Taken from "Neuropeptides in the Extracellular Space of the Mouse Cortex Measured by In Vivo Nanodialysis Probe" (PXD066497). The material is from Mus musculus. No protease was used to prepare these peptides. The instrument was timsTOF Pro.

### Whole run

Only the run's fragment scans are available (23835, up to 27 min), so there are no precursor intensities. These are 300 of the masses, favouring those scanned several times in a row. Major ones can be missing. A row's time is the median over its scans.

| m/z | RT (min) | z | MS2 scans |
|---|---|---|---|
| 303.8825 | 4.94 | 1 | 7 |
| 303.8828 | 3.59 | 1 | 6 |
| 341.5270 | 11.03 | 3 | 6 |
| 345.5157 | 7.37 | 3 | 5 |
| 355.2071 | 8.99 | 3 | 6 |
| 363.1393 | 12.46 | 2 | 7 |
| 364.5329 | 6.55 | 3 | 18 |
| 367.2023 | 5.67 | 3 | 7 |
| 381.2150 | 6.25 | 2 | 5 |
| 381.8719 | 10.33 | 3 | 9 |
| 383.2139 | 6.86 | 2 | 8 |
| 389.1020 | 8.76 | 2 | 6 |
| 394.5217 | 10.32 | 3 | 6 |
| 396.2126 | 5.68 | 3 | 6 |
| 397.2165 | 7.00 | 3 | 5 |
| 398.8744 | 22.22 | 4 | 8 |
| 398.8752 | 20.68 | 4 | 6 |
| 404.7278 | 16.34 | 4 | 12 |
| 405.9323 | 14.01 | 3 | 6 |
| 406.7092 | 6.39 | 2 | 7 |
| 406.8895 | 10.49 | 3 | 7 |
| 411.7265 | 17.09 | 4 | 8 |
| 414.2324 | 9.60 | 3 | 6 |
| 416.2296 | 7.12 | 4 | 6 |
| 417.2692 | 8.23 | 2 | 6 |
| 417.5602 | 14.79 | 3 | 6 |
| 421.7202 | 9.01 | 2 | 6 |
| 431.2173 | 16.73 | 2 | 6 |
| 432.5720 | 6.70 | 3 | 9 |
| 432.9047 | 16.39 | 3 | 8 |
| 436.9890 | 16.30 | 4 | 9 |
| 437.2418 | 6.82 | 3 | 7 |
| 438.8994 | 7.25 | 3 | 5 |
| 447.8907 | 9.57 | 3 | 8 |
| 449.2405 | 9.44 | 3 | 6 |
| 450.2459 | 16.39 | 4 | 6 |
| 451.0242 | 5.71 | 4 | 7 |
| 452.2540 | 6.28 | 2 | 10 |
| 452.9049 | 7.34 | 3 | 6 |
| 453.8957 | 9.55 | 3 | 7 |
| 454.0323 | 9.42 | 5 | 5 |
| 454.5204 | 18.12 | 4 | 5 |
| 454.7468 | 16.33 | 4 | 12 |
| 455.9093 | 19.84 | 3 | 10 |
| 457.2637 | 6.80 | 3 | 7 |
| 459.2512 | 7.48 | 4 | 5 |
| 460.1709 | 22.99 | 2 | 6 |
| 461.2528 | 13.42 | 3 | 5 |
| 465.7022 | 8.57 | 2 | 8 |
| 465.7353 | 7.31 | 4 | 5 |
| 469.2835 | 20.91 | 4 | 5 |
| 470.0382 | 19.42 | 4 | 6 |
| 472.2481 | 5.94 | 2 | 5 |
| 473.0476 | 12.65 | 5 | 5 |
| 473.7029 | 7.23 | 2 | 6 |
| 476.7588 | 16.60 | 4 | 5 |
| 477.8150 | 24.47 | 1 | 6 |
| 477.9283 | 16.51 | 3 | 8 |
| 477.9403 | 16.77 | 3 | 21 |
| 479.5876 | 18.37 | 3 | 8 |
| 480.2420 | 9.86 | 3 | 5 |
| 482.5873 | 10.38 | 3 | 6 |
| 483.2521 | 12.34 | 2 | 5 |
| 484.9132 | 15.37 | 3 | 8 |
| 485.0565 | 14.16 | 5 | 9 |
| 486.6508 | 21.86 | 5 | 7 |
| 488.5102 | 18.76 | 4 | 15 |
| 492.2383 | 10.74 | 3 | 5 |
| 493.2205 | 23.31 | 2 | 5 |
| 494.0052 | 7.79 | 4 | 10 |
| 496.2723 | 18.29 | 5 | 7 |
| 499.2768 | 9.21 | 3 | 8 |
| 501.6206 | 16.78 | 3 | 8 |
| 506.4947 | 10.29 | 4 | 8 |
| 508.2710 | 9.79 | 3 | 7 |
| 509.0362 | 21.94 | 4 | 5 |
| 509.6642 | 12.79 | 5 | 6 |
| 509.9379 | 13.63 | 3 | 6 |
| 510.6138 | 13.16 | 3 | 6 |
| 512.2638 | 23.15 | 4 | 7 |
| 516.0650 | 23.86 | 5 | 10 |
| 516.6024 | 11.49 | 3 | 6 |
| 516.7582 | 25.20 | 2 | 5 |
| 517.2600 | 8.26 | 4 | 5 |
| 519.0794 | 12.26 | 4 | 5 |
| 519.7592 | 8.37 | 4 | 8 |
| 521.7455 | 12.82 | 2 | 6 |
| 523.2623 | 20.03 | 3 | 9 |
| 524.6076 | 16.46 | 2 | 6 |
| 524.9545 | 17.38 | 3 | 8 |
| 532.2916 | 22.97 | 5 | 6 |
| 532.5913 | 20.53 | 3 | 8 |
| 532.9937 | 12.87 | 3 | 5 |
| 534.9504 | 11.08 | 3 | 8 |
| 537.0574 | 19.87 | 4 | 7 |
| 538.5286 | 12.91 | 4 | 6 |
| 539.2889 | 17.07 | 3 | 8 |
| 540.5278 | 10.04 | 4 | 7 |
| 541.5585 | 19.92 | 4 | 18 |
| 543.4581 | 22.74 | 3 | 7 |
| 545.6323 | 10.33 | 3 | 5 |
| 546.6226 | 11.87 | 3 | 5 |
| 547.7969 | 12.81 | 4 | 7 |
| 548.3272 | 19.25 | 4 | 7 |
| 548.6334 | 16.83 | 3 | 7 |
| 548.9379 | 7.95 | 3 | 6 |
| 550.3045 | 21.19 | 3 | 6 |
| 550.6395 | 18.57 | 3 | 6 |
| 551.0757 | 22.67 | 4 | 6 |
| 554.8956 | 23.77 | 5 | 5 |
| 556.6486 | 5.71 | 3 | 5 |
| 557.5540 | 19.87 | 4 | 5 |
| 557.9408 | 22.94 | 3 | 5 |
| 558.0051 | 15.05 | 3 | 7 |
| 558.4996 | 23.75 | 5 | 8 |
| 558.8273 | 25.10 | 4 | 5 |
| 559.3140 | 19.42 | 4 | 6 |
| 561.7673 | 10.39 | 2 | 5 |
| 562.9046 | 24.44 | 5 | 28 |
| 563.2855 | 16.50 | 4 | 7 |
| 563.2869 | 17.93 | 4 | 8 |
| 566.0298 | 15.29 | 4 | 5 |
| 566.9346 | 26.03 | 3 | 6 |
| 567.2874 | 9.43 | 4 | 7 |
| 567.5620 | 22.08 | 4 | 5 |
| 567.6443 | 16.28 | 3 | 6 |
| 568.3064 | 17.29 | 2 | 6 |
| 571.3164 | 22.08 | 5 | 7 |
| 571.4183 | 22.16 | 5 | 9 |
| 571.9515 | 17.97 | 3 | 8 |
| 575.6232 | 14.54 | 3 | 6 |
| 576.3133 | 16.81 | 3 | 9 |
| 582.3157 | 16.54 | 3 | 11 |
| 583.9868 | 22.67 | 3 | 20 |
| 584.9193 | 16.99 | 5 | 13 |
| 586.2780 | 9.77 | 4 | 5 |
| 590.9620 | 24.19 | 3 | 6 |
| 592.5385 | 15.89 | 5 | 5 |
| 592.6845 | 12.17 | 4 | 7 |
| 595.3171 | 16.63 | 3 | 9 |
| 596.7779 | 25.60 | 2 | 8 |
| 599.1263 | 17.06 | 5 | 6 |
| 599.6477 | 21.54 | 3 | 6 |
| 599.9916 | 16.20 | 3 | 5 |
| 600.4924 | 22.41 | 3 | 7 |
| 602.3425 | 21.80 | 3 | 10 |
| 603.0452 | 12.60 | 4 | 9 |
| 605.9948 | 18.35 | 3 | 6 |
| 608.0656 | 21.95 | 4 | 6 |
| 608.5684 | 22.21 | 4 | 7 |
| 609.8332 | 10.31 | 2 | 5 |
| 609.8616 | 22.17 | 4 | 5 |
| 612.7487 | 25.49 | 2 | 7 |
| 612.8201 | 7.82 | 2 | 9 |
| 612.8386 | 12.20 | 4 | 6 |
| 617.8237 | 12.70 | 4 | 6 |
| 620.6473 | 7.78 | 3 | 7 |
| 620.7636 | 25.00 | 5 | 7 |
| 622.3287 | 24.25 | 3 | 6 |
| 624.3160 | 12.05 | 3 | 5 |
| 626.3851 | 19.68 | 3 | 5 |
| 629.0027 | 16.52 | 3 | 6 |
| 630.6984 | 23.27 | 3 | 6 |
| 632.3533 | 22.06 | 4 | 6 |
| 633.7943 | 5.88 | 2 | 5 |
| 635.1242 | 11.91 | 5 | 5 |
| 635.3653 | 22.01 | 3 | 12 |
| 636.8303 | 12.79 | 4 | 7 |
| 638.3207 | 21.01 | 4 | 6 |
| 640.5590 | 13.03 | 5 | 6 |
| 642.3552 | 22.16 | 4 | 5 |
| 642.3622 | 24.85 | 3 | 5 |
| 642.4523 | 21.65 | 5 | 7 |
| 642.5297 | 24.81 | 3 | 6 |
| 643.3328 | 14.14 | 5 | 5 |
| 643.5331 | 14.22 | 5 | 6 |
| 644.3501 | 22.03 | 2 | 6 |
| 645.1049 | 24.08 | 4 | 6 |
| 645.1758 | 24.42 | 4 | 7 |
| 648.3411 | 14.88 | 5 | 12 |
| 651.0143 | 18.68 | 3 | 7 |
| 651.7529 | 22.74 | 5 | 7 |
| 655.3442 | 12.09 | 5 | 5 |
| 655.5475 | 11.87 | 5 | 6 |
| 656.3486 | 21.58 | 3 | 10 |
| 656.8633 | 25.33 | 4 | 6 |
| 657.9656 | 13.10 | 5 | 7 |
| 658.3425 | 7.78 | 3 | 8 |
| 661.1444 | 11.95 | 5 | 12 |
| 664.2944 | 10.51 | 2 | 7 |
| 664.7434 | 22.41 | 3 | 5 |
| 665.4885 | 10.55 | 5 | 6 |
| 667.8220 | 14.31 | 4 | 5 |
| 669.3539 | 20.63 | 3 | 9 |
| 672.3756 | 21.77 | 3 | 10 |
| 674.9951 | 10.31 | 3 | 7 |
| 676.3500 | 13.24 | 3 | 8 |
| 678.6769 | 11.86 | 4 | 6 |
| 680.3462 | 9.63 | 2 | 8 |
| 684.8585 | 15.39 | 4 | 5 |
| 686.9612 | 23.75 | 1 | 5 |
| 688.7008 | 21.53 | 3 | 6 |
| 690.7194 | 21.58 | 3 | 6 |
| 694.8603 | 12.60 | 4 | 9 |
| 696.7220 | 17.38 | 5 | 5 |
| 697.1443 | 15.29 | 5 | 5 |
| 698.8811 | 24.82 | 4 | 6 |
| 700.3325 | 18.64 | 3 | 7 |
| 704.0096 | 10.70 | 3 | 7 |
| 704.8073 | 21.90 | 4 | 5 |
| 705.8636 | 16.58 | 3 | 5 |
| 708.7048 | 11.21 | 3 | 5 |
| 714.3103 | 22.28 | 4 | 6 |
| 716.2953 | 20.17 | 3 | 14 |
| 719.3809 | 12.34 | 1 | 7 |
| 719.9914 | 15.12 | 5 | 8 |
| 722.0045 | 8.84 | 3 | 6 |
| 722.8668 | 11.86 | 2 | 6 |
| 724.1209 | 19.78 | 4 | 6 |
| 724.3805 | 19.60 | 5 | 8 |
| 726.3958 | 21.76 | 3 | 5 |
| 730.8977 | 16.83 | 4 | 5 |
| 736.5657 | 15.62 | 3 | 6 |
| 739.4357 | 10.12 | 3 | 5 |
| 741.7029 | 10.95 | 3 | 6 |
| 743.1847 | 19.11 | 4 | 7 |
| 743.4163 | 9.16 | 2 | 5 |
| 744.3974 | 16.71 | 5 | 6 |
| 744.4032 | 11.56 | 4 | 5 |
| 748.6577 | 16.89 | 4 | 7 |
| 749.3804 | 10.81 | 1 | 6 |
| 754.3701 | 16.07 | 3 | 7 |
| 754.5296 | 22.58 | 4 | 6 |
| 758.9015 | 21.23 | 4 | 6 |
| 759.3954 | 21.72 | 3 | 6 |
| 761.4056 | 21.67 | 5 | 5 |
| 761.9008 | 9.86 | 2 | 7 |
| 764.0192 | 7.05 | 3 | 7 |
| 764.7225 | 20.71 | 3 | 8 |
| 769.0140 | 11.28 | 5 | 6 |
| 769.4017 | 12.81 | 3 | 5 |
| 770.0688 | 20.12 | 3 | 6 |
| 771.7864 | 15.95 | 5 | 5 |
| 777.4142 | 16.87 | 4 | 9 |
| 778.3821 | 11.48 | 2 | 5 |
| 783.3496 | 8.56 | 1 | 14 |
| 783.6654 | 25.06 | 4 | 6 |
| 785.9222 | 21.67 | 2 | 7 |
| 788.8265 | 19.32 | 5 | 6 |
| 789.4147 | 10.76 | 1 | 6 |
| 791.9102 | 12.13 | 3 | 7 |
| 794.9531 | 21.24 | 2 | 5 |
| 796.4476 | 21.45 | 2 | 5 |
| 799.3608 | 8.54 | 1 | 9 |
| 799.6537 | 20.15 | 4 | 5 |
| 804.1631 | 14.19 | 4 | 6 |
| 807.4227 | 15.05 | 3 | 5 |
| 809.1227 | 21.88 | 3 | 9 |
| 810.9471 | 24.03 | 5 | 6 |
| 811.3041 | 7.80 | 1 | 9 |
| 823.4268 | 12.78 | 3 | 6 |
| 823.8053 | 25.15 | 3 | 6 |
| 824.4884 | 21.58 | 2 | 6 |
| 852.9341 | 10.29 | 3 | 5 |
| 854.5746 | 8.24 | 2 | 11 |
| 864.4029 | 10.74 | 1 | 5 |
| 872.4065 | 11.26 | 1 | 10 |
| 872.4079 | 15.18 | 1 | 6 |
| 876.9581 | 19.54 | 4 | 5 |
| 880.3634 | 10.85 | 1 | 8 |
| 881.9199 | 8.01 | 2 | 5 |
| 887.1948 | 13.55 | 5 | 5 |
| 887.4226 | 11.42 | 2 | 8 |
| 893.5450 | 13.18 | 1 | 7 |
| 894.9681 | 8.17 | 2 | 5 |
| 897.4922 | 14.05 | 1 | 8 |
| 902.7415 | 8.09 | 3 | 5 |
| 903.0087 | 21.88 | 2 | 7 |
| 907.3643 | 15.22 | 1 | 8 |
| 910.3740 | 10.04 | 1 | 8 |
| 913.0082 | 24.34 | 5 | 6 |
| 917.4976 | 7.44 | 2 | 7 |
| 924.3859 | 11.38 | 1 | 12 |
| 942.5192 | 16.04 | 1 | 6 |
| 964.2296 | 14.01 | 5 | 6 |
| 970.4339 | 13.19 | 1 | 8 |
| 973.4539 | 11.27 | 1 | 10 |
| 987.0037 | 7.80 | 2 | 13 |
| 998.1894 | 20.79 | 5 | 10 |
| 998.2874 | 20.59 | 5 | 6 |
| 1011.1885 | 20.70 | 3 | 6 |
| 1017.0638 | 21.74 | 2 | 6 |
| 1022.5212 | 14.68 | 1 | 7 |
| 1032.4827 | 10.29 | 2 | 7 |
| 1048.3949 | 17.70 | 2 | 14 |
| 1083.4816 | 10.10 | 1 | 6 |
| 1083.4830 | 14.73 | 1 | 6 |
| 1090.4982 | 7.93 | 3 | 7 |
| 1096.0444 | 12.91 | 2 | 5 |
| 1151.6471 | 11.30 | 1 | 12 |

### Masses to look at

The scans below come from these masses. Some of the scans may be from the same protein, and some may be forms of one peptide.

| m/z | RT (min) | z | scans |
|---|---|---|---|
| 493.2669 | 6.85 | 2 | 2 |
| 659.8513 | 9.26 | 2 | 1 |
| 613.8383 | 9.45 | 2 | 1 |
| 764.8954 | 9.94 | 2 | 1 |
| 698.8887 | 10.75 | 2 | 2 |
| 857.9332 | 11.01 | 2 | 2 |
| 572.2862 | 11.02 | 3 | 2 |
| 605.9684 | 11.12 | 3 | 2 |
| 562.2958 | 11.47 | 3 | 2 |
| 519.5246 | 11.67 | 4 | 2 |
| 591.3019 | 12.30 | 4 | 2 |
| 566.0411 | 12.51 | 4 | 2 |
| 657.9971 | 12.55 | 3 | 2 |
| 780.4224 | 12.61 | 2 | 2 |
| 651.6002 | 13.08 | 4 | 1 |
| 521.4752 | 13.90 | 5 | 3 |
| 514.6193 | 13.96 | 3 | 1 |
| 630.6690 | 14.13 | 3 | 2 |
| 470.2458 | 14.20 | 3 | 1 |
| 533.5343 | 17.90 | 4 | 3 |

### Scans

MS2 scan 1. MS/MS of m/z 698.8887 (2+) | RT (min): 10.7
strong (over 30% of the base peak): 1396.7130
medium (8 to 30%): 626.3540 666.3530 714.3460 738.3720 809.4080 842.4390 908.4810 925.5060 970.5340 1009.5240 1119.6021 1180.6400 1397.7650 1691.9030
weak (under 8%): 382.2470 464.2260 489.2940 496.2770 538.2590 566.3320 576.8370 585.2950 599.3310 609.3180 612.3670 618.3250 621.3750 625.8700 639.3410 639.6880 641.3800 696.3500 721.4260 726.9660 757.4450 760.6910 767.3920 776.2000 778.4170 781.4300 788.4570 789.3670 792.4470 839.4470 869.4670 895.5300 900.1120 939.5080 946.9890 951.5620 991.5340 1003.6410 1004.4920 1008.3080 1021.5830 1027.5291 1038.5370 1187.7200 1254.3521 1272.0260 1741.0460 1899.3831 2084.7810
Peptide call: VATSIHEAVTKIQ (prob. 99%)
Ions assigned: 489.2940 -> y_4; 788.4570 -> y_7; 925.5060 -> y_8; 738.3720 -> b_7; 809.4080 -> b_8; 908.4810 -> b_9; 1009.5240 -> b_10; 991.5340 -> b_10-H2O; 1119.6021 -> b_11-H2O

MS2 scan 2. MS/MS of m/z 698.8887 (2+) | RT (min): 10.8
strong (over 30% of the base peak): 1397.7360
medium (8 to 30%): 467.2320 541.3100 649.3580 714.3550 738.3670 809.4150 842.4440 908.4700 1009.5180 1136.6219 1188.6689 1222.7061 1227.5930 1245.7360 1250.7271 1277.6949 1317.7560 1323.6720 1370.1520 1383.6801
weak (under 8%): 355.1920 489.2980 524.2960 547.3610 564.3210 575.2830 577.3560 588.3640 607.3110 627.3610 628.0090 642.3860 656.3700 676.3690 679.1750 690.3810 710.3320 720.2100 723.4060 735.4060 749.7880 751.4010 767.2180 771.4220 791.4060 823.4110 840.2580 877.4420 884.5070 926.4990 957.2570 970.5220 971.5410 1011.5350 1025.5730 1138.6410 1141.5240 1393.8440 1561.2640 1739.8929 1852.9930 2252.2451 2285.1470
Same precursor as scan 1 and at about the same time. Recurring here: scan 1's b_7, b_8, b_9, b_10 and y_4.
Peptide call: VATSIHEAVTKIQ (prob. 99%)
Ions assigned: 489.2980 -> y_4; 588.3640 -> y_5; 649.3580 -> y_12 2+; 738.3670 -> b_7; 809.4150 -> b_8; 908.4700 -> b_9; 1009.5180 -> b_10; 642.3860 -> y_6-NH3; 771.4220 -> y_7-NH3; 791.4060 -> b_8-H2O; 690.3810 -> precursor-NH3 2+

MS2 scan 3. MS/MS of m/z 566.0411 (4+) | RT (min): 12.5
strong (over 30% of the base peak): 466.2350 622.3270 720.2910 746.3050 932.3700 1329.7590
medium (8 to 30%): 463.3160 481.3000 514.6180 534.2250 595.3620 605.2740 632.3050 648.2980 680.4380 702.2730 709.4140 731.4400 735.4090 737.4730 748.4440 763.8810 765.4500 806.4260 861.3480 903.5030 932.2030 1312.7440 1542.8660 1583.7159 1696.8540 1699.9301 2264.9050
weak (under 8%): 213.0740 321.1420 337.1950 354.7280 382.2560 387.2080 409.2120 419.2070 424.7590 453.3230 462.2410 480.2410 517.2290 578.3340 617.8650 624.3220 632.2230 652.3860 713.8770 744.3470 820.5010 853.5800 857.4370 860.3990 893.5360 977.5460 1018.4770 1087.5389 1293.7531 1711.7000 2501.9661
Peptide call: ADFRDDPDPRKVNLGVGAYR (prob. 90%)
Ions assigned: 409.2120 -> y_3; 466.2350 -> y_4; 622.3270 -> y_6; 735.4090 -> y_7; 1329.7590 -> y_12; 514.6180 -> y_14 3+; 605.2740 -> b_5; 720.2910 -> b_6; 932.3700 -> b_8; 763.8810 -> b_13 2+; 1696.8540 -> b_15; 1312.7440 -> y_12-NH3; 702.2730 -> b_6-H2O; 648.2980 -> b_11-H2O 2+; 382.2560 -> int(PRK); 534.2250 -> int(DFRD); 595.3620 -> int(PRKVN)

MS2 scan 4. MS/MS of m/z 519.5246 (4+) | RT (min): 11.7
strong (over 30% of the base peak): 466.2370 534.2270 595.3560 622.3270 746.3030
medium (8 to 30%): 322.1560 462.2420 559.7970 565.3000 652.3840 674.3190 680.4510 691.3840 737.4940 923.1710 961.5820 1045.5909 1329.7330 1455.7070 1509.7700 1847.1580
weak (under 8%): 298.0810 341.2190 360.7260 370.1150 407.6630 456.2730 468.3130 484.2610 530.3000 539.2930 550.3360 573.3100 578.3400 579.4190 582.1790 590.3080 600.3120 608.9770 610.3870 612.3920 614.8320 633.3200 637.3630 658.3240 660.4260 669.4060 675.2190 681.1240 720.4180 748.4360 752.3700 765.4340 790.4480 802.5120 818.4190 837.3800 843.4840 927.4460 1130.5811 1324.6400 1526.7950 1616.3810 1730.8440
Against scan 3, the neutral mass is about 186.07 Da lighter. The peaks in common include scan 3's y_4 and y_6. Moved by the same mass: scan 3's b_6 to 534.2270 (b_4 here), b_8 to 746.3030 (b_6 here).
Peptide call: FRDDPDPRKVNLGVGAYR (prob. 90%)
Ions assigned: 466.2370 -> y_4; 565.3000 -> y_5; 622.3270 -> y_6; 534.2270 -> b_4; 746.3030 -> b_6; 530.3000 -> y_10-NH3 2+

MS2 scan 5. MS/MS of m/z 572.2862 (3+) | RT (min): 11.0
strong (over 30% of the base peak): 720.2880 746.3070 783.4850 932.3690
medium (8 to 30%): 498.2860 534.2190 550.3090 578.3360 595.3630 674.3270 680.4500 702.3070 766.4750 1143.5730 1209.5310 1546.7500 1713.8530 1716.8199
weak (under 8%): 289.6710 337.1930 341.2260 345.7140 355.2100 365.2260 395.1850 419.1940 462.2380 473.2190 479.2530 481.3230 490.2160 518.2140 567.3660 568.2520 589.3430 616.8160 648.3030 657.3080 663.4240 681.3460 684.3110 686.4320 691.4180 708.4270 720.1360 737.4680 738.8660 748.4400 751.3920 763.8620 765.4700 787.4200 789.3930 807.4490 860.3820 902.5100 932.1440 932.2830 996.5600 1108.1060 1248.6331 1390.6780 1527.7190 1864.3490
Peptide call: ADFRDDPDPRKVNLG (prob. 90%)
Ions assigned: 686.4320 -> y_6; 783.4850 -> y_7; 498.2860 -> y_9 2+; 720.2880 -> b_6; 932.3690 -> b_8; 657.3080 -> b_11 2+; 763.8620 -> b_13 2+; 473.2190 -> b_4-NH3; 648.3030 -> b_11-H2O 2+; 481.3230 -> int(PRKV); 595.3630 -> int(PRKVN)

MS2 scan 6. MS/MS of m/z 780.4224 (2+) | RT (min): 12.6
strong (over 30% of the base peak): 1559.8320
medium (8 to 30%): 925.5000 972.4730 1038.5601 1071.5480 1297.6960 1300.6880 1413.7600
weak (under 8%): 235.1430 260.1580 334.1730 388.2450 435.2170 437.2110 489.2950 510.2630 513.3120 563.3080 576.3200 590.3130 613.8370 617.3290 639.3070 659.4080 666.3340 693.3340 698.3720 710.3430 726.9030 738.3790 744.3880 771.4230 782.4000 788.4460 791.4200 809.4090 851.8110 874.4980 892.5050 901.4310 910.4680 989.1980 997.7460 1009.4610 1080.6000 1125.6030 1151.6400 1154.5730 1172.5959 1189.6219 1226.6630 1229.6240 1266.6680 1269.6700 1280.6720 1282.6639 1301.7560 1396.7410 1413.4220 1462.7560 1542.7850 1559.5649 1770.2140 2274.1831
Relative to scan 1, the neutral mass is about 163.07 Da heavier. The peaks in common include that scan's y_4, y_7 and y_8. Shifted by that mass: scan 1's b_7 to 901.4310 (b_8 here), b_8 to 972.4730 (b_9 here), b_9 to 1071.5480 (b_10 here), b_10 to 1172.5959 (b_11 here).
Peptide call: YVATSIHEAVTKIQ (prob. 99%)
Ions assigned: 260.1580 -> y_2; 388.2450 -> y_3; 489.2950 -> y_4; 659.4080 -> y_6; 788.4460 -> y_7; 925.5000 -> y_8; 1125.6030 -> y_10; 563.3080 -> y_10 2+; 1226.6630 -> y_11; 613.8370 -> y_11 2+; 1297.6960 -> y_12; 334.1730 -> b_3; 435.2170 -> b_4; 901.4310 -> b_8; 972.4730 -> b_9; 1071.5480 -> b_10; 1172.5959 -> b_11; 1300.6880 -> b_12; 1413.7600 -> b_13; 1280.6720 -> y_12-NH3; 617.3290 -> b_6-H2O; 1154.5730 -> b_11-H2O; 1282.6639 -> b_12-H2O; 1396.7410 -> b_13-NH3; 698.3720 -> b_13-H2O 2+; 235.1430 -> a_2; 771.4230 -> precursor-H2O 2+; 1559.8320 -> precursor; 437.2110 -> int(HEAV)

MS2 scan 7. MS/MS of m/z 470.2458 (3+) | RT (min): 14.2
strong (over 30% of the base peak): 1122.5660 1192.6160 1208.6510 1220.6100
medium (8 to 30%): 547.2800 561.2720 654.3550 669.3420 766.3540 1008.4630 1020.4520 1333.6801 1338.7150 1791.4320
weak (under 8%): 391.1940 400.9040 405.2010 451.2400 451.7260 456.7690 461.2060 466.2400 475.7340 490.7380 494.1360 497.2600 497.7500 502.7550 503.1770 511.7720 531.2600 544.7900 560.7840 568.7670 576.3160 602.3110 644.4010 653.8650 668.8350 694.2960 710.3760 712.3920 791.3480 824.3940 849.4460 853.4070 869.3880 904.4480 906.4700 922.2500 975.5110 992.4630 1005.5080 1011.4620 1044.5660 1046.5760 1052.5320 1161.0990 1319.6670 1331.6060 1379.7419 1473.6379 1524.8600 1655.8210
Peptide call: AEFRSCASRLVLG (prob. 99%)
Ions assigned: 644.4010 -> y_6; 1208.6510 -> y_11; 669.3420 -> y_12 2+; 694.2960 -> b_6; 1008.4630 -> b_9; 561.2720 -> b_10 2+; 1220.6100 -> b_11; 1333.6801 -> b_12; 1044.5660 -> y_10-NH3; 1319.6670 -> y_12-H2O; 602.3110 -> b_11-NH3 2+; 1192.6160 -> a_11

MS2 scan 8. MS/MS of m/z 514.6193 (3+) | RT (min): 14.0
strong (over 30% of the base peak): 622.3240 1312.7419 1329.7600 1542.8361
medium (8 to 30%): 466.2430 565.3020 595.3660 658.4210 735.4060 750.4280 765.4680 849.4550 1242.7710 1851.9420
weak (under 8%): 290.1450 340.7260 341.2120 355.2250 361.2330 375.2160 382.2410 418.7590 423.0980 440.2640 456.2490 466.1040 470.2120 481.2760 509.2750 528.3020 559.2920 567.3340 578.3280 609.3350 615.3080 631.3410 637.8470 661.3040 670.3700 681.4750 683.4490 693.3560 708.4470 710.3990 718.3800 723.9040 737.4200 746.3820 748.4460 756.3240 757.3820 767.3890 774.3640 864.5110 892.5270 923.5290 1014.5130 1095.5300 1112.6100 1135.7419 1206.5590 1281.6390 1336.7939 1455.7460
Against scan 3, this peptide measures about 719.30 Da lighter. Recurring here: that scan's y_6, y_7 and y_12.
Peptide call: PDPRKVNLGVGAYR (prob. 99%)
Ions assigned: 565.3020 -> y_5; 622.3240 -> y_6; 735.4060 -> y_7; 849.4550 -> y_8; 1329.7600 -> y_12; 718.3800 -> y_7-NH3; 1312.7419 -> y_12-NH3; 708.4470 -> int(PRKVNL)

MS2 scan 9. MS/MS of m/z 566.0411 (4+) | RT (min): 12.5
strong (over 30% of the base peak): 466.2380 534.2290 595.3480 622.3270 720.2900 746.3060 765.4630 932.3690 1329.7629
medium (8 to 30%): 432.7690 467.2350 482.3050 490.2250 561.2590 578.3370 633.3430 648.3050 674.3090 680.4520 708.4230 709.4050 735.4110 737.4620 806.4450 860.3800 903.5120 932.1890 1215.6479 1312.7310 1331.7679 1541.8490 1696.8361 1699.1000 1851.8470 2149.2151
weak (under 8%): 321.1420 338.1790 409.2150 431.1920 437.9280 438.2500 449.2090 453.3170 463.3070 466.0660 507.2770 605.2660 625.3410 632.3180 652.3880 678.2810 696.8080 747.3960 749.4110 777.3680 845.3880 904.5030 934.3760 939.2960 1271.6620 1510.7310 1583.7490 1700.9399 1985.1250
Same precursor as scan 3 and at about the same time. Shared peaks include that scan's b_6, b_8, b_15, y_3, y_4, y_6, y_7 and y_12.
Peptide call: ADFRDDPDPRKVNLGVGAYR (prob. 90%)
Ions assigned: 338.1790 -> y_2; 409.2150 -> y_3; 466.2380 -> y_4; 622.3270 -> y_6; 735.4110 -> y_7; 1329.7629 -> y_12; 1541.8490 -> y_14; 605.2660 -> b_5; 720.2900 -> b_6; 932.3690 -> b_8; 1696.8361 -> b_15; 449.2090 -> y_4-NH3; 1312.7310 -> y_12-NH3; 648.3050 -> b_11-H2O 2+; 534.2290 -> int(DFRD)

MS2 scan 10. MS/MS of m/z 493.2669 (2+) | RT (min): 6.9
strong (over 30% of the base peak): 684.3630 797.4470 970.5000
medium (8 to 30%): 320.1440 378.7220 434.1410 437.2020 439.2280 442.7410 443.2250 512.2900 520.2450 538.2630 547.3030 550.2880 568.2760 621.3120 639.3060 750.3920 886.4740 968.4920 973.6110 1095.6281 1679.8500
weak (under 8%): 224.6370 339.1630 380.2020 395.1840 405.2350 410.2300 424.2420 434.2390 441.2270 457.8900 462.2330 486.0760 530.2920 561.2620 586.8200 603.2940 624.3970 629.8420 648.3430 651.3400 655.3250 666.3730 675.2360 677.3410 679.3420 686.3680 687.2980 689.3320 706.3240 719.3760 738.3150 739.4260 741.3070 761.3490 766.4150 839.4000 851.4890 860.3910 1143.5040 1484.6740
Peptide call: TSIHEAVTK (prob. 99%)
Ions assigned: 547.3030 -> y_5; 684.3630 -> y_6; 797.4470 -> y_7; 442.7410 -> y_8 2+; 439.2280 -> b_4; 639.3060 -> b_6

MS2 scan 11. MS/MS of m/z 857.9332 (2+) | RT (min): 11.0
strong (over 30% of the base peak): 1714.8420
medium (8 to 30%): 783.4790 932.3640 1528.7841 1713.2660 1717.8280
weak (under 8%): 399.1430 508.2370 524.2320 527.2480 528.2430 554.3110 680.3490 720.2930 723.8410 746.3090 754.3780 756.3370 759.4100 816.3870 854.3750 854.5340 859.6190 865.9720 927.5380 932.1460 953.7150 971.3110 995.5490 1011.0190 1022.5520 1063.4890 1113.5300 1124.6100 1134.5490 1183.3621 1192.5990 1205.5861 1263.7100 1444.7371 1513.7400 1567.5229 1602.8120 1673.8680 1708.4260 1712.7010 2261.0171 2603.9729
The same neutral mass as scan 5, at another charge and at about the same time. The peaks in common include that scan's b_6, b_8 and y_7.
Peptide call: ADFRDDPDPRKVNLG (prob. 60%)
Ions assigned: 783.4790 -> y_7; 995.5490 -> y_9; 1528.7841 -> y_13; 720.2930 -> b_6; 932.3640 -> b_8; 1714.8420 -> precursor

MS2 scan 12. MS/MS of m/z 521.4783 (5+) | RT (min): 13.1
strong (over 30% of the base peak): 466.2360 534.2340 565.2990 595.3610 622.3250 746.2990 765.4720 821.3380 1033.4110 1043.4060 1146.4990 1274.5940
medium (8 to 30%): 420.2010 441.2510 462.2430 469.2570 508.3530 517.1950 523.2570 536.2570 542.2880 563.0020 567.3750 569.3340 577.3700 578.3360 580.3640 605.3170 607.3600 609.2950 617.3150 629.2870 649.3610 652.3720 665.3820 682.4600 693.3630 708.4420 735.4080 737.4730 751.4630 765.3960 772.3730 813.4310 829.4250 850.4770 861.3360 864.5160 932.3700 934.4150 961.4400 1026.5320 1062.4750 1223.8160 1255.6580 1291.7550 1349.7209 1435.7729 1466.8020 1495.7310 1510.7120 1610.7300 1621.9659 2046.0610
Against scan 3, the neutral mass is about 342.22 Da heavier. Recurring here: that scan's y_4, y_6 and y_7. Shifted by that mass: scan 3's b_8 to 1274.5940 (b_11 here).
Peptide call: KLTADFRDDPDPRKVNLGVGAYR (prob. 60%)
Ions assigned: 466.2360 -> y_4; 565.2990 -> y_5; 622.3250 -> y_6; 735.4080 -> y_7; 665.3820 -> y_12 2+; 1274.5940 -> b_11; 629.2870 -> b_11-NH3 2+; 1510.7120 -> b_13-NH3; 595.3610 -> int(PRKVN); 708.4420 -> int(PRKVNL)

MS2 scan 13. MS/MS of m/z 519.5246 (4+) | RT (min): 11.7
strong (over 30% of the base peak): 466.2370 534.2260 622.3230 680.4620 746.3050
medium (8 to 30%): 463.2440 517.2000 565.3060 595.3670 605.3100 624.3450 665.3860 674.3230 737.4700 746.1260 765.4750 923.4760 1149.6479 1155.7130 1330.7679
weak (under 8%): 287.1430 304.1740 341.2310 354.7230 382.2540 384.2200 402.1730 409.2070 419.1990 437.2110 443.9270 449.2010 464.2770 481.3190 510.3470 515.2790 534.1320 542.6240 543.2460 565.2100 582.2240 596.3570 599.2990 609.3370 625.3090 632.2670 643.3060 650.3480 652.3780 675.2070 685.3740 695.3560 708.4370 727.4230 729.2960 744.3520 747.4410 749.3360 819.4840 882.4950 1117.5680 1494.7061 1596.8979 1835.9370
Same precursor as scan 4 and at about the same time. Recurring here: scan 4's b_4, b_6, y_4, y_5 and y_6.
Peptide call: FRDDPDPRKVNLGVGAYR (prob. 90%)
Ions assigned: 466.2370 -> y_4; 565.3060 -> y_5; 622.3230 -> y_6; 665.3860 -> y_12 2+; 443.9270 -> y_12 3+; 304.1740 -> b_2; 419.1990 -> b_3; 534.2260 -> b_4; 746.3050 -> b_6; 402.1730 -> b_3-NH3; 517.2000 -> b_4-NH3; 382.2540 -> int(PRK); 384.2200 -> int(VNLG); 481.3190 -> int(PRKV); 595.3670 -> int(PRKVN)

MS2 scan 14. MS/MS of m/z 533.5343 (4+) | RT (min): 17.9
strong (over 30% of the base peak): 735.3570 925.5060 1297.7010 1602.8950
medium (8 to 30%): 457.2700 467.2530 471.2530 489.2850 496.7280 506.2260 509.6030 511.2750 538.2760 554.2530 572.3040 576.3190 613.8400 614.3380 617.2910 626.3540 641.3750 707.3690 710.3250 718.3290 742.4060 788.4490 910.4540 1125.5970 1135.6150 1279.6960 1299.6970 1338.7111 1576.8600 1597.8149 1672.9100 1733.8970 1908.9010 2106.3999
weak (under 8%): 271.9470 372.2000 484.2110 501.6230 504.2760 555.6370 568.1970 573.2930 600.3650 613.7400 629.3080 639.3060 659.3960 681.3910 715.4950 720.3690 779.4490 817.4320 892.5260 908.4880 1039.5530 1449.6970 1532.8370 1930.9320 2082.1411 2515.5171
Against scan 6, the neutral mass is about 571.28 Da heavier. Shared peaks include scan 6's y_6, y_7, y_8, y_10, y_11 2+ and y_12.
Peptide call: TKNLDYVATSIHEAVTKIQ (prob. 90%)
Ions assigned: 659.3960 -> y_6; 788.4490 -> y_7; 925.5060 -> y_8; 1125.5970 -> y_10; 613.8400 -> y_11 2+; 1297.7010 -> y_12; 457.2700 -> b_4; 572.3040 -> b_5; 735.3570 -> b_6; 908.4880 -> y_8-NH3; 511.2750 -> y_9-NH3 2+; 1279.6960 -> y_12-H2O; 718.3290 -> b_6-NH3; 538.2760 -> b_10-H2O 2+; 707.3690 -> a_6; 471.2530 -> int(KNLD)

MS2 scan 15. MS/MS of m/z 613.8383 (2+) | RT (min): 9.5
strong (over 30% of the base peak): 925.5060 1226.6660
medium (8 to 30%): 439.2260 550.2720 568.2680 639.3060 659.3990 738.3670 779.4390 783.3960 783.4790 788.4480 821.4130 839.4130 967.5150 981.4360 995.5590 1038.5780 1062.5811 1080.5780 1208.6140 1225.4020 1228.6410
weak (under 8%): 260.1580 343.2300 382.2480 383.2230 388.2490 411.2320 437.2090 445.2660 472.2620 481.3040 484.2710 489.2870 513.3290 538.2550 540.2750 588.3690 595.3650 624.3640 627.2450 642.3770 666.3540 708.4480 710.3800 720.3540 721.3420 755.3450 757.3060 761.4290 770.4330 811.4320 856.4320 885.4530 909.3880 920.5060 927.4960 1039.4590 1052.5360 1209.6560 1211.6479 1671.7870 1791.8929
Relative to scan 1, this peptide measures about 170.10 Da lighter. Recurring here: scan 1's y_7 and y_8. Moved by the same mass: that scan's b_7 to 568.2680 (b_5 here), b_8 to 639.3060 (b_6 here), b_9 to 738.3670 (b_7 here), b_10 to 839.4130 (b_8 here).
Peptide call: TSIHEAVTKIQ (prob. 99%)
Ions assigned: 260.1580 -> y_2; 388.2490 -> y_3; 588.3690 -> y_5; 659.3990 -> y_6; 788.4480 -> y_7; 925.5060 -> y_8; 1038.5780 -> y_9; 439.2260 -> b_4; 568.2680 -> b_5; 639.3060 -> b_6; 738.3670 -> b_7; 839.4130 -> b_8; 967.5150 -> b_9; 484.2710 -> b_9 2+; 1080.5780 -> b_10; 642.3770 -> y_6-NH3; 770.4330 -> y_7-H2O; 550.2720 -> b_5-H2O; 720.3540 -> b_7-H2O; 821.4130 -> b_8-H2O; 1062.5811 -> b_10-H2O; 411.2320 -> a_4; 540.2750 -> a_5; 710.3800 -> a_7; 1226.6660 -> precursor; 343.2300 -> int(TKI); 437.2090 -> int(HEAV)

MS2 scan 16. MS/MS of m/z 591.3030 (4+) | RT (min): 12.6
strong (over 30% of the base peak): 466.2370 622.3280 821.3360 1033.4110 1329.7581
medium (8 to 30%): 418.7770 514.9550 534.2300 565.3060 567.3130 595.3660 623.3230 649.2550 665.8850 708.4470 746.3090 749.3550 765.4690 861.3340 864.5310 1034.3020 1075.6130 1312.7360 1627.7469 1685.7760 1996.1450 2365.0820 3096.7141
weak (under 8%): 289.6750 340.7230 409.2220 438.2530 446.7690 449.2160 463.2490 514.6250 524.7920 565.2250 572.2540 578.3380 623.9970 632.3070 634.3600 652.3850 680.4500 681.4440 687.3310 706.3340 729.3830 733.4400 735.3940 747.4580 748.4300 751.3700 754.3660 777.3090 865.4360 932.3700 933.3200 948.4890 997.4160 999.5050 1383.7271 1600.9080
Compared with scan 3, the neutral mass is about 101.05 Da heavier. Shared peaks include scan 3's y_3, y_4, y_6, y_12 and y_14 3+. Moved by the same mass: that scan's b_6 to 821.3360 (b_7 here), b_8 to 1033.4110 (b_9 here).
Peptide call: TADFRDDPDPRKVNLGVGAYR (prob. 90%)
Ions assigned: 409.2220 -> y_3; 466.2370 -> y_4; 565.3060 -> y_5; 622.3280 -> y_6; 1329.7581 -> y_12; 514.6250 -> y_14 3+; 754.3660 -> y_20 3+; 821.3360 -> b_7; 1033.4110 -> b_9; 1627.7469 -> b_14; 449.2160 -> y_4-NH3; 1312.7360 -> y_12-NH3; 534.2300 -> int(DFRD); 595.3660 -> int(PRKVN); 708.4470 -> int(PRKVNL); 514.9550 -> y_14 3+ M+1

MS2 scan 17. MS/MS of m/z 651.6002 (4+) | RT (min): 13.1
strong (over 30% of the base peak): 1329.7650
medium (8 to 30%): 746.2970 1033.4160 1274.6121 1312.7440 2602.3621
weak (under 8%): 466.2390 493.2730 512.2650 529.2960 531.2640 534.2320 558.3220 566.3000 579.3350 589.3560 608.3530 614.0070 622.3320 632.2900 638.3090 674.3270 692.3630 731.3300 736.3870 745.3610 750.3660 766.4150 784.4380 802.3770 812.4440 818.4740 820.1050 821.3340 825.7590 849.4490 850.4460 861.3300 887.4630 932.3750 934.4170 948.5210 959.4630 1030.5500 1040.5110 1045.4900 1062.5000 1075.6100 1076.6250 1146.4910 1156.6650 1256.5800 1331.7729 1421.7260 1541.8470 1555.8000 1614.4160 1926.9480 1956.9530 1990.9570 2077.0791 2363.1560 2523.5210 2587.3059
Relative to scan 16, the neutral mass is about 241.19 Da heavier. Recurring here: scan 16's y_4, y_6 and y_12. Moved by the same mass: that scan's b_9 to 1274.6121 (b_11 here).
Peptide call: KLTADFRDDPDPRKVNLGVGAYR (prob. 90%)
Ions assigned: 466.2390 -> y_4; 622.3320 -> y_6; 849.4490 -> y_8; 948.5210 -> y_9; 1076.6250 -> y_10; 1329.7650 -> y_12; 1541.8470 -> y_14; 692.3630 -> y_18 3+; 825.7590 -> y_22 3+; 529.2960 -> b_5; 1274.6121 -> b_11; 608.3530 -> y_11-NH3 2+; 1312.7440 -> y_12-NH3; 512.2650 -> b_5-NH3; 1045.4900 -> b_9-NH3; 1256.5800 -> b_11-H2O; 534.2320 -> int(DFRD)

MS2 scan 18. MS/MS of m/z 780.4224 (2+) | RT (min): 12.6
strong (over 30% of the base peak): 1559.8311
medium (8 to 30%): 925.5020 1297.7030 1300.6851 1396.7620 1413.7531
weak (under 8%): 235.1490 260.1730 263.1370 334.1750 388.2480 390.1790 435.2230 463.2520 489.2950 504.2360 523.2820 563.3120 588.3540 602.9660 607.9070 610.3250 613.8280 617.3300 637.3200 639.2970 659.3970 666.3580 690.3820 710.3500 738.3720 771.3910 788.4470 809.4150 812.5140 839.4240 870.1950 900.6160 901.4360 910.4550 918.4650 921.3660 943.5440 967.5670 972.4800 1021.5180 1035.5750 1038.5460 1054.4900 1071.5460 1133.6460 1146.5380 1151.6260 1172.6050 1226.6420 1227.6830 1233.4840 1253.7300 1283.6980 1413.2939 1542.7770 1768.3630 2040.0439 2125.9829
The same precursor as scan 6 and at about the same time. Shared peaks include scan 6's y_4, y_6, y_7, y_8, y_10 2+, y_11, y_11 2+ and y_12.
Peptide call: YVATSIHEAVTKIQ (prob. 99%)
Ions assigned: 388.2480 -> y_3; 489.2950 -> y_4; 659.3970 -> y_6; 788.4470 -> y_7; 925.5020 -> y_8; 463.2520 -> y_8 2+; 563.3120 -> y_10 2+; 1226.6420 -> y_11; 613.8280 -> y_11 2+; 1297.7030 -> y_12; 1396.7620 -> y_13; 263.1370 -> b_2; 334.1750 -> b_3; 435.2230 -> b_4; 901.4360 -> b_8; 972.4800 -> b_9; 1071.5460 -> b_10; 1172.6050 -> b_11; 1300.6851 -> b_12; 1413.7531 -> b_13; 690.3820 -> y_13-NH3 2+; 504.2360 -> b_5-H2O; 617.3300 -> b_6-H2O; 1559.8311 -> precursor

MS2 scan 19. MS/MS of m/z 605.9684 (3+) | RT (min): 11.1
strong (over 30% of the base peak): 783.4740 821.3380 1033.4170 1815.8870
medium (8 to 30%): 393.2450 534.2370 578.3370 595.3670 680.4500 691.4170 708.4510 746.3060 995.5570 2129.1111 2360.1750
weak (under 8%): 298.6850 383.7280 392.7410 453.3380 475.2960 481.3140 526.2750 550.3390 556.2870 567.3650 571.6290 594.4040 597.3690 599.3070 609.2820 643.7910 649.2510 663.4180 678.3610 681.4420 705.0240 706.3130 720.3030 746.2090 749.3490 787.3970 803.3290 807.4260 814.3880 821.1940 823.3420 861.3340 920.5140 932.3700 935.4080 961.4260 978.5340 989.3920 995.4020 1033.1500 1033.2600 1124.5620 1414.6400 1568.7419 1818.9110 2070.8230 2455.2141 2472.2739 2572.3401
Compared with scan 5, this peptide measures about 101.05 Da heavier. The peaks in common include scan 5's y_7. Shifted by that mass, divided by the ion's charge: that scan's b_6 to 821.3380 (b_7 here), b_8 to 1033.4170 (b_9 here), b_13 2+ to 814.3880 (b_14 2+ here).
Peptide call: TADFRDDPDPRKVNLG (prob. 90%)
Ions assigned: 783.4740 -> y_7; 995.5570 -> y_9; 706.3130 -> b_6; 821.3380 -> b_7; 1033.4170 -> b_9; 643.7910 -> b_11 2+; 814.3880 -> b_14 2+; 383.7280 -> y_7-NH3 2+; 978.5340 -> y_9-NH3; 803.3290 -> b_7-H2O; 1815.8870 -> precursor; 595.3670 -> int(PRKVN); 708.4510 -> int(PRKVNL)

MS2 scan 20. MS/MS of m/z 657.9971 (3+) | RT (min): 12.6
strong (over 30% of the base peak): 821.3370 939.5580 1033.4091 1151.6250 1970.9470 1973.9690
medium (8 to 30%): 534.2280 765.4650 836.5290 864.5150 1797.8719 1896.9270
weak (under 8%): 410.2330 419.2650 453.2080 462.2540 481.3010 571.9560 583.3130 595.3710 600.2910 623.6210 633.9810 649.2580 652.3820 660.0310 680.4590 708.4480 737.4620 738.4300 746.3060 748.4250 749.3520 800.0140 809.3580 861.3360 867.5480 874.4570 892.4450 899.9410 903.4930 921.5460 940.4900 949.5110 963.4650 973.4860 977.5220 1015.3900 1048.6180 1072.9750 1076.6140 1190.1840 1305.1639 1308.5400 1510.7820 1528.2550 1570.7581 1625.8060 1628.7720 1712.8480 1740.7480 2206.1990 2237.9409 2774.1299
Against scan 19, this peptide measures about 156.09 Da heavier. Shared peaks include scan 19's b_7 and b_9. Shifted by that mass: scan 19's y_7 to 939.5580 (y_9 here), y_9 to 1151.6250 (y_11 here).
Peptide call: TADFRDDPDPRKVNLGVG (prob. 60%)
Ions assigned: 939.5580 -> y_9; 1151.6250 -> y_11; 821.3370 -> b_7; 1033.4091 -> b_9; 1797.8719 -> b_16; 1896.9270 -> b_17; 1015.3900 -> b_9-H2O; 534.2280 -> int(DFRD)

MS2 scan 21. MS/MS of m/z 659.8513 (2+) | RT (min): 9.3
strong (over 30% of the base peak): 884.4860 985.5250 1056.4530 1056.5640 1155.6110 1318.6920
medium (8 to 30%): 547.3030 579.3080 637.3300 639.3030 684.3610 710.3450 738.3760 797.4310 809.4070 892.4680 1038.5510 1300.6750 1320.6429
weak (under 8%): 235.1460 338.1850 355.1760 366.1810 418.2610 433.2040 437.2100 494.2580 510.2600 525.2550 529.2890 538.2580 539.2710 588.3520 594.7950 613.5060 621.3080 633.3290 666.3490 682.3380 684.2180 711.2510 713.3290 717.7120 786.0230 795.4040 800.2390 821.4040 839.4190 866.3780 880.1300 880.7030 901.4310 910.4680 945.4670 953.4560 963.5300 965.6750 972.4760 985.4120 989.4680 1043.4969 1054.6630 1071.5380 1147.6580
Compared with scan 6, the neutral mass is about 241.14 Da lighter. Recurring here: scan 6's b_8, b_9 and b_10. Shifted by that mass: that scan's y_6 to 418.2610 (y_4 here), y_7 to 547.3030 (y_5 here), y_8 to 684.3610 (y_6 here), y_11 to 985.5250 (y_9 here), y_12 to 1056.5640 (y_10 here).
Peptide call: YVATSIHEAVTK (prob. 99%)
Ions assigned: 418.2610 -> y_4; 547.3030 -> y_5; 684.3610 -> y_6; 797.4310 -> y_7; 884.4860 -> y_8; 985.5250 -> y_9; 1056.5640 -> y_10; 1155.6110 -> y_11; 901.4310 -> b_8; 972.4760 -> b_9; 1071.5380 -> b_10; 529.2890 -> y_5-H2O; 666.3490 -> y_6-H2O; 1038.5510 -> y_10-H2O; 235.1460 -> a_2; 1318.6920 -> precursor; 437.2100 -> int(HEAV)

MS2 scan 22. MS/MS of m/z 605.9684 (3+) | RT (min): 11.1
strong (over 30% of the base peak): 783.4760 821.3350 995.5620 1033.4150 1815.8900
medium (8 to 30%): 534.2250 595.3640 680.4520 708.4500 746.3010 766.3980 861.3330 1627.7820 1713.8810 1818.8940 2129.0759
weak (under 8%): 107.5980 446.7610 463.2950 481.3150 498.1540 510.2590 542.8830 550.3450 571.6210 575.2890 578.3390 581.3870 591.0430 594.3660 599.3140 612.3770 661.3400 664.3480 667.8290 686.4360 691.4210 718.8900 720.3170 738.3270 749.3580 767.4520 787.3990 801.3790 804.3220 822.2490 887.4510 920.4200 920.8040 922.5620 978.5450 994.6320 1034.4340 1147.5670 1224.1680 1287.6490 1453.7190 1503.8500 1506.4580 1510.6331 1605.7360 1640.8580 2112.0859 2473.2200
The same precursor as scan 19 and at about the same time. The peaks in common include scan 19's b_7, b_9, y_7 and y_9.
Peptide call: TADFRDDPDPRKVNLG (prob. 90%)
Ions assigned: 686.4360 -> y_6; 783.4760 -> y_7; 995.5620 -> y_9; 821.3350 -> b_7; 1033.4150 -> b_9; 1627.7820 -> b_14; 978.5450 -> y_9-NH3; 804.3220 -> b_7-NH3; 1815.8900 -> precursor; 534.2250 -> int(DFRD); 595.3640 -> int(PRKVN); 708.4500 -> int(PRKVNL)

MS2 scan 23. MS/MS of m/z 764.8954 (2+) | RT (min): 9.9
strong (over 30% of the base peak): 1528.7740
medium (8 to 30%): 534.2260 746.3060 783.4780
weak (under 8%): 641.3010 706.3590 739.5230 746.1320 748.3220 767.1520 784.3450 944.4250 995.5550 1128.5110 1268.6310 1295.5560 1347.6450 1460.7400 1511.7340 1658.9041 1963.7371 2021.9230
Compared with scan 5, this peptide measures about 186.06 Da lighter. Shared peaks include that scan's y_7. Moved by the same mass: scan 5's b_6 to 534.2260 (b_4 here), b_8 to 746.3060 (b_6 here).
Peptide call: FRDDPDPRKVNLG (prob. 60%)
Ions assigned: 783.4780 -> y_7; 995.5550 -> y_9; 534.2260 -> b_4; 746.3060 -> b_6

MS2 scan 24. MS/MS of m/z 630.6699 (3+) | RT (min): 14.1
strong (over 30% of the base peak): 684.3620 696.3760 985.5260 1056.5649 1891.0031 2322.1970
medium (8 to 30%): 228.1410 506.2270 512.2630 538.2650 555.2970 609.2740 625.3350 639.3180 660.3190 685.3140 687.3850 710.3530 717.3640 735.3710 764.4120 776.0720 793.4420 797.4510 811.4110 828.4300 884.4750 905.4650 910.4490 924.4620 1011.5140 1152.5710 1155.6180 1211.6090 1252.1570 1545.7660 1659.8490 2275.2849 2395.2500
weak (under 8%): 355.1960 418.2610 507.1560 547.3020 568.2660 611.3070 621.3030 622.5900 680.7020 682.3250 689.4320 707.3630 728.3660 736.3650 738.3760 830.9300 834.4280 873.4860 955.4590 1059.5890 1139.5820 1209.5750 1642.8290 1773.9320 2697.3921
Compared with scan 14, this peptide measures about 241.12 Da lighter. The peaks in common include scan 14's b_6. Shifted by that mass: scan 14's y_10 to 884.4750 (y_8 here), y_12 to 1056.5649 (y_10 here).
Peptide call: TKNLDYVATSIHEAVTK (prob. 99%)
Ions assigned: 418.2610 -> y_4; 547.3020 -> y_5; 684.3620 -> y_6; 797.4510 -> y_7; 884.4750 -> y_8; 985.5260 -> y_9; 1056.5649 -> y_10; 1155.6180 -> y_11; 717.3640 -> y_13 2+; 830.9300 -> y_15 2+; 735.3710 -> b_6; 834.4280 -> b_7; 905.4650 -> b_8; 1642.8290 -> b_15; 538.2650 -> b_10-H2O 2+; 728.3660 -> b_13-NH3 2+; 707.3630 -> a_6

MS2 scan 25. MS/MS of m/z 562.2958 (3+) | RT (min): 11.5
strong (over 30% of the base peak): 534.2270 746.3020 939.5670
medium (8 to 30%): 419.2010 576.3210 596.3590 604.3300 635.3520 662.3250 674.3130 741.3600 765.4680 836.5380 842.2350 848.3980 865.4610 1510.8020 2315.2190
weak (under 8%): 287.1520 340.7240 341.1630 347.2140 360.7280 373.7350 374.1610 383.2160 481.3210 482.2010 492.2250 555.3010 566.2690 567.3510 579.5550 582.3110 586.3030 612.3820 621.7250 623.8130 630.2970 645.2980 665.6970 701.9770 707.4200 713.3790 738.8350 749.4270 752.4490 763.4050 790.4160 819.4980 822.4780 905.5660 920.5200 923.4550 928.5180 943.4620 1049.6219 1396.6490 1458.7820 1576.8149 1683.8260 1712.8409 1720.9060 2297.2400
Relative to scan 13, this peptide measures about 390.20 Da lighter. The peaks in common include scan 13's b_3, b_4 and b_6.
Peptide call: FRDDPDPRKVNLGVG (prob. 90%)
Ions assigned: 939.5670 -> y_9; 576.3210 -> y_11 2+; 419.2010 -> b_3; 534.2270 -> b_4; 746.3020 -> b_6; 287.1520 -> b_2-NH3; 662.3250 -> b_11-NH3 2+; 481.3210 -> int(PRKV)

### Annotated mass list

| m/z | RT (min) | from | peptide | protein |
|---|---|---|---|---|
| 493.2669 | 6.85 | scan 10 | TSIHEAVTK | Got1 |
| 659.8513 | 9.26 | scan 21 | YVATSIHEAVTK | Got1 |
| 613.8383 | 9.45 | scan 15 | TSIHEAVTKIQ | Got1 |
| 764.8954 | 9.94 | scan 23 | FRDDPDPRKVNLG (uncertain) | Got1, if the peptide is right |
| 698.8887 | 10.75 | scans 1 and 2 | VATSIHEAVTKIQ | Got1 |
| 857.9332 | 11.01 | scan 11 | ADFRDDPDPRKVNLG (uncertain) | Got1, if the peptide is right |
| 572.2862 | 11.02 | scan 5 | ADFRDDPDPRKVNLG | Got1 |
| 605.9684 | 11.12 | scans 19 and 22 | TADFRDDPDPRKVNLG | Got1 |
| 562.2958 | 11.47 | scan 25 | FRDDPDPRKVNLGVG | Got1 |
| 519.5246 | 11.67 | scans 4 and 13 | FRDDPDPRKVNLGVGAYR | Got1 |
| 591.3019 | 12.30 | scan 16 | TADFRDDPDPRKVNLGVGAYR | Got1 |
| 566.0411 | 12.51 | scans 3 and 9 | ADFRDDPDPRKVNLGVGAYR | Got1 |
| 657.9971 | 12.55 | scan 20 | TADFRDDPDPRKVNLGVG (uncertain) | Got1, if the peptide is right |
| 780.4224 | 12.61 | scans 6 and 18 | YVATSIHEAVTKIQ | Got1 |
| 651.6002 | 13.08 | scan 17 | KLTADFRDDPDPRKVNLGVGAYR | Got1 |
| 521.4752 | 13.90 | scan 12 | KLTADFRDDPDPRKVNLGVGAYR (uncertain) | Got1, if the peptide is right |
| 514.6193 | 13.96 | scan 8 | PDPRKVNLGVGAYR | Got1 |
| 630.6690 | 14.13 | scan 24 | TKNLDYVATSIHEAVTK | Got1 |
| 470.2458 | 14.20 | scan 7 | AEFRSCASRLVLG | Got1 |
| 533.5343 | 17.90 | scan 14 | TKNLDYVATSIHEAVTKIQ | Got1 |

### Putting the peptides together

- Scans 1, 2, 3, 4, 5, 6, 7, 8, 9, 10, 13, 14, 15, 16, 17, 18, 19, 21, 22, 24 and 25: 16 peptides of Aspartate aminotransferase, cytoplasmic (Got1, P05201). These scans cover residues 20-42, 78-90 and 395-413 of its 413 residues. Scans 11, 12, 20 and 23 may belong here too.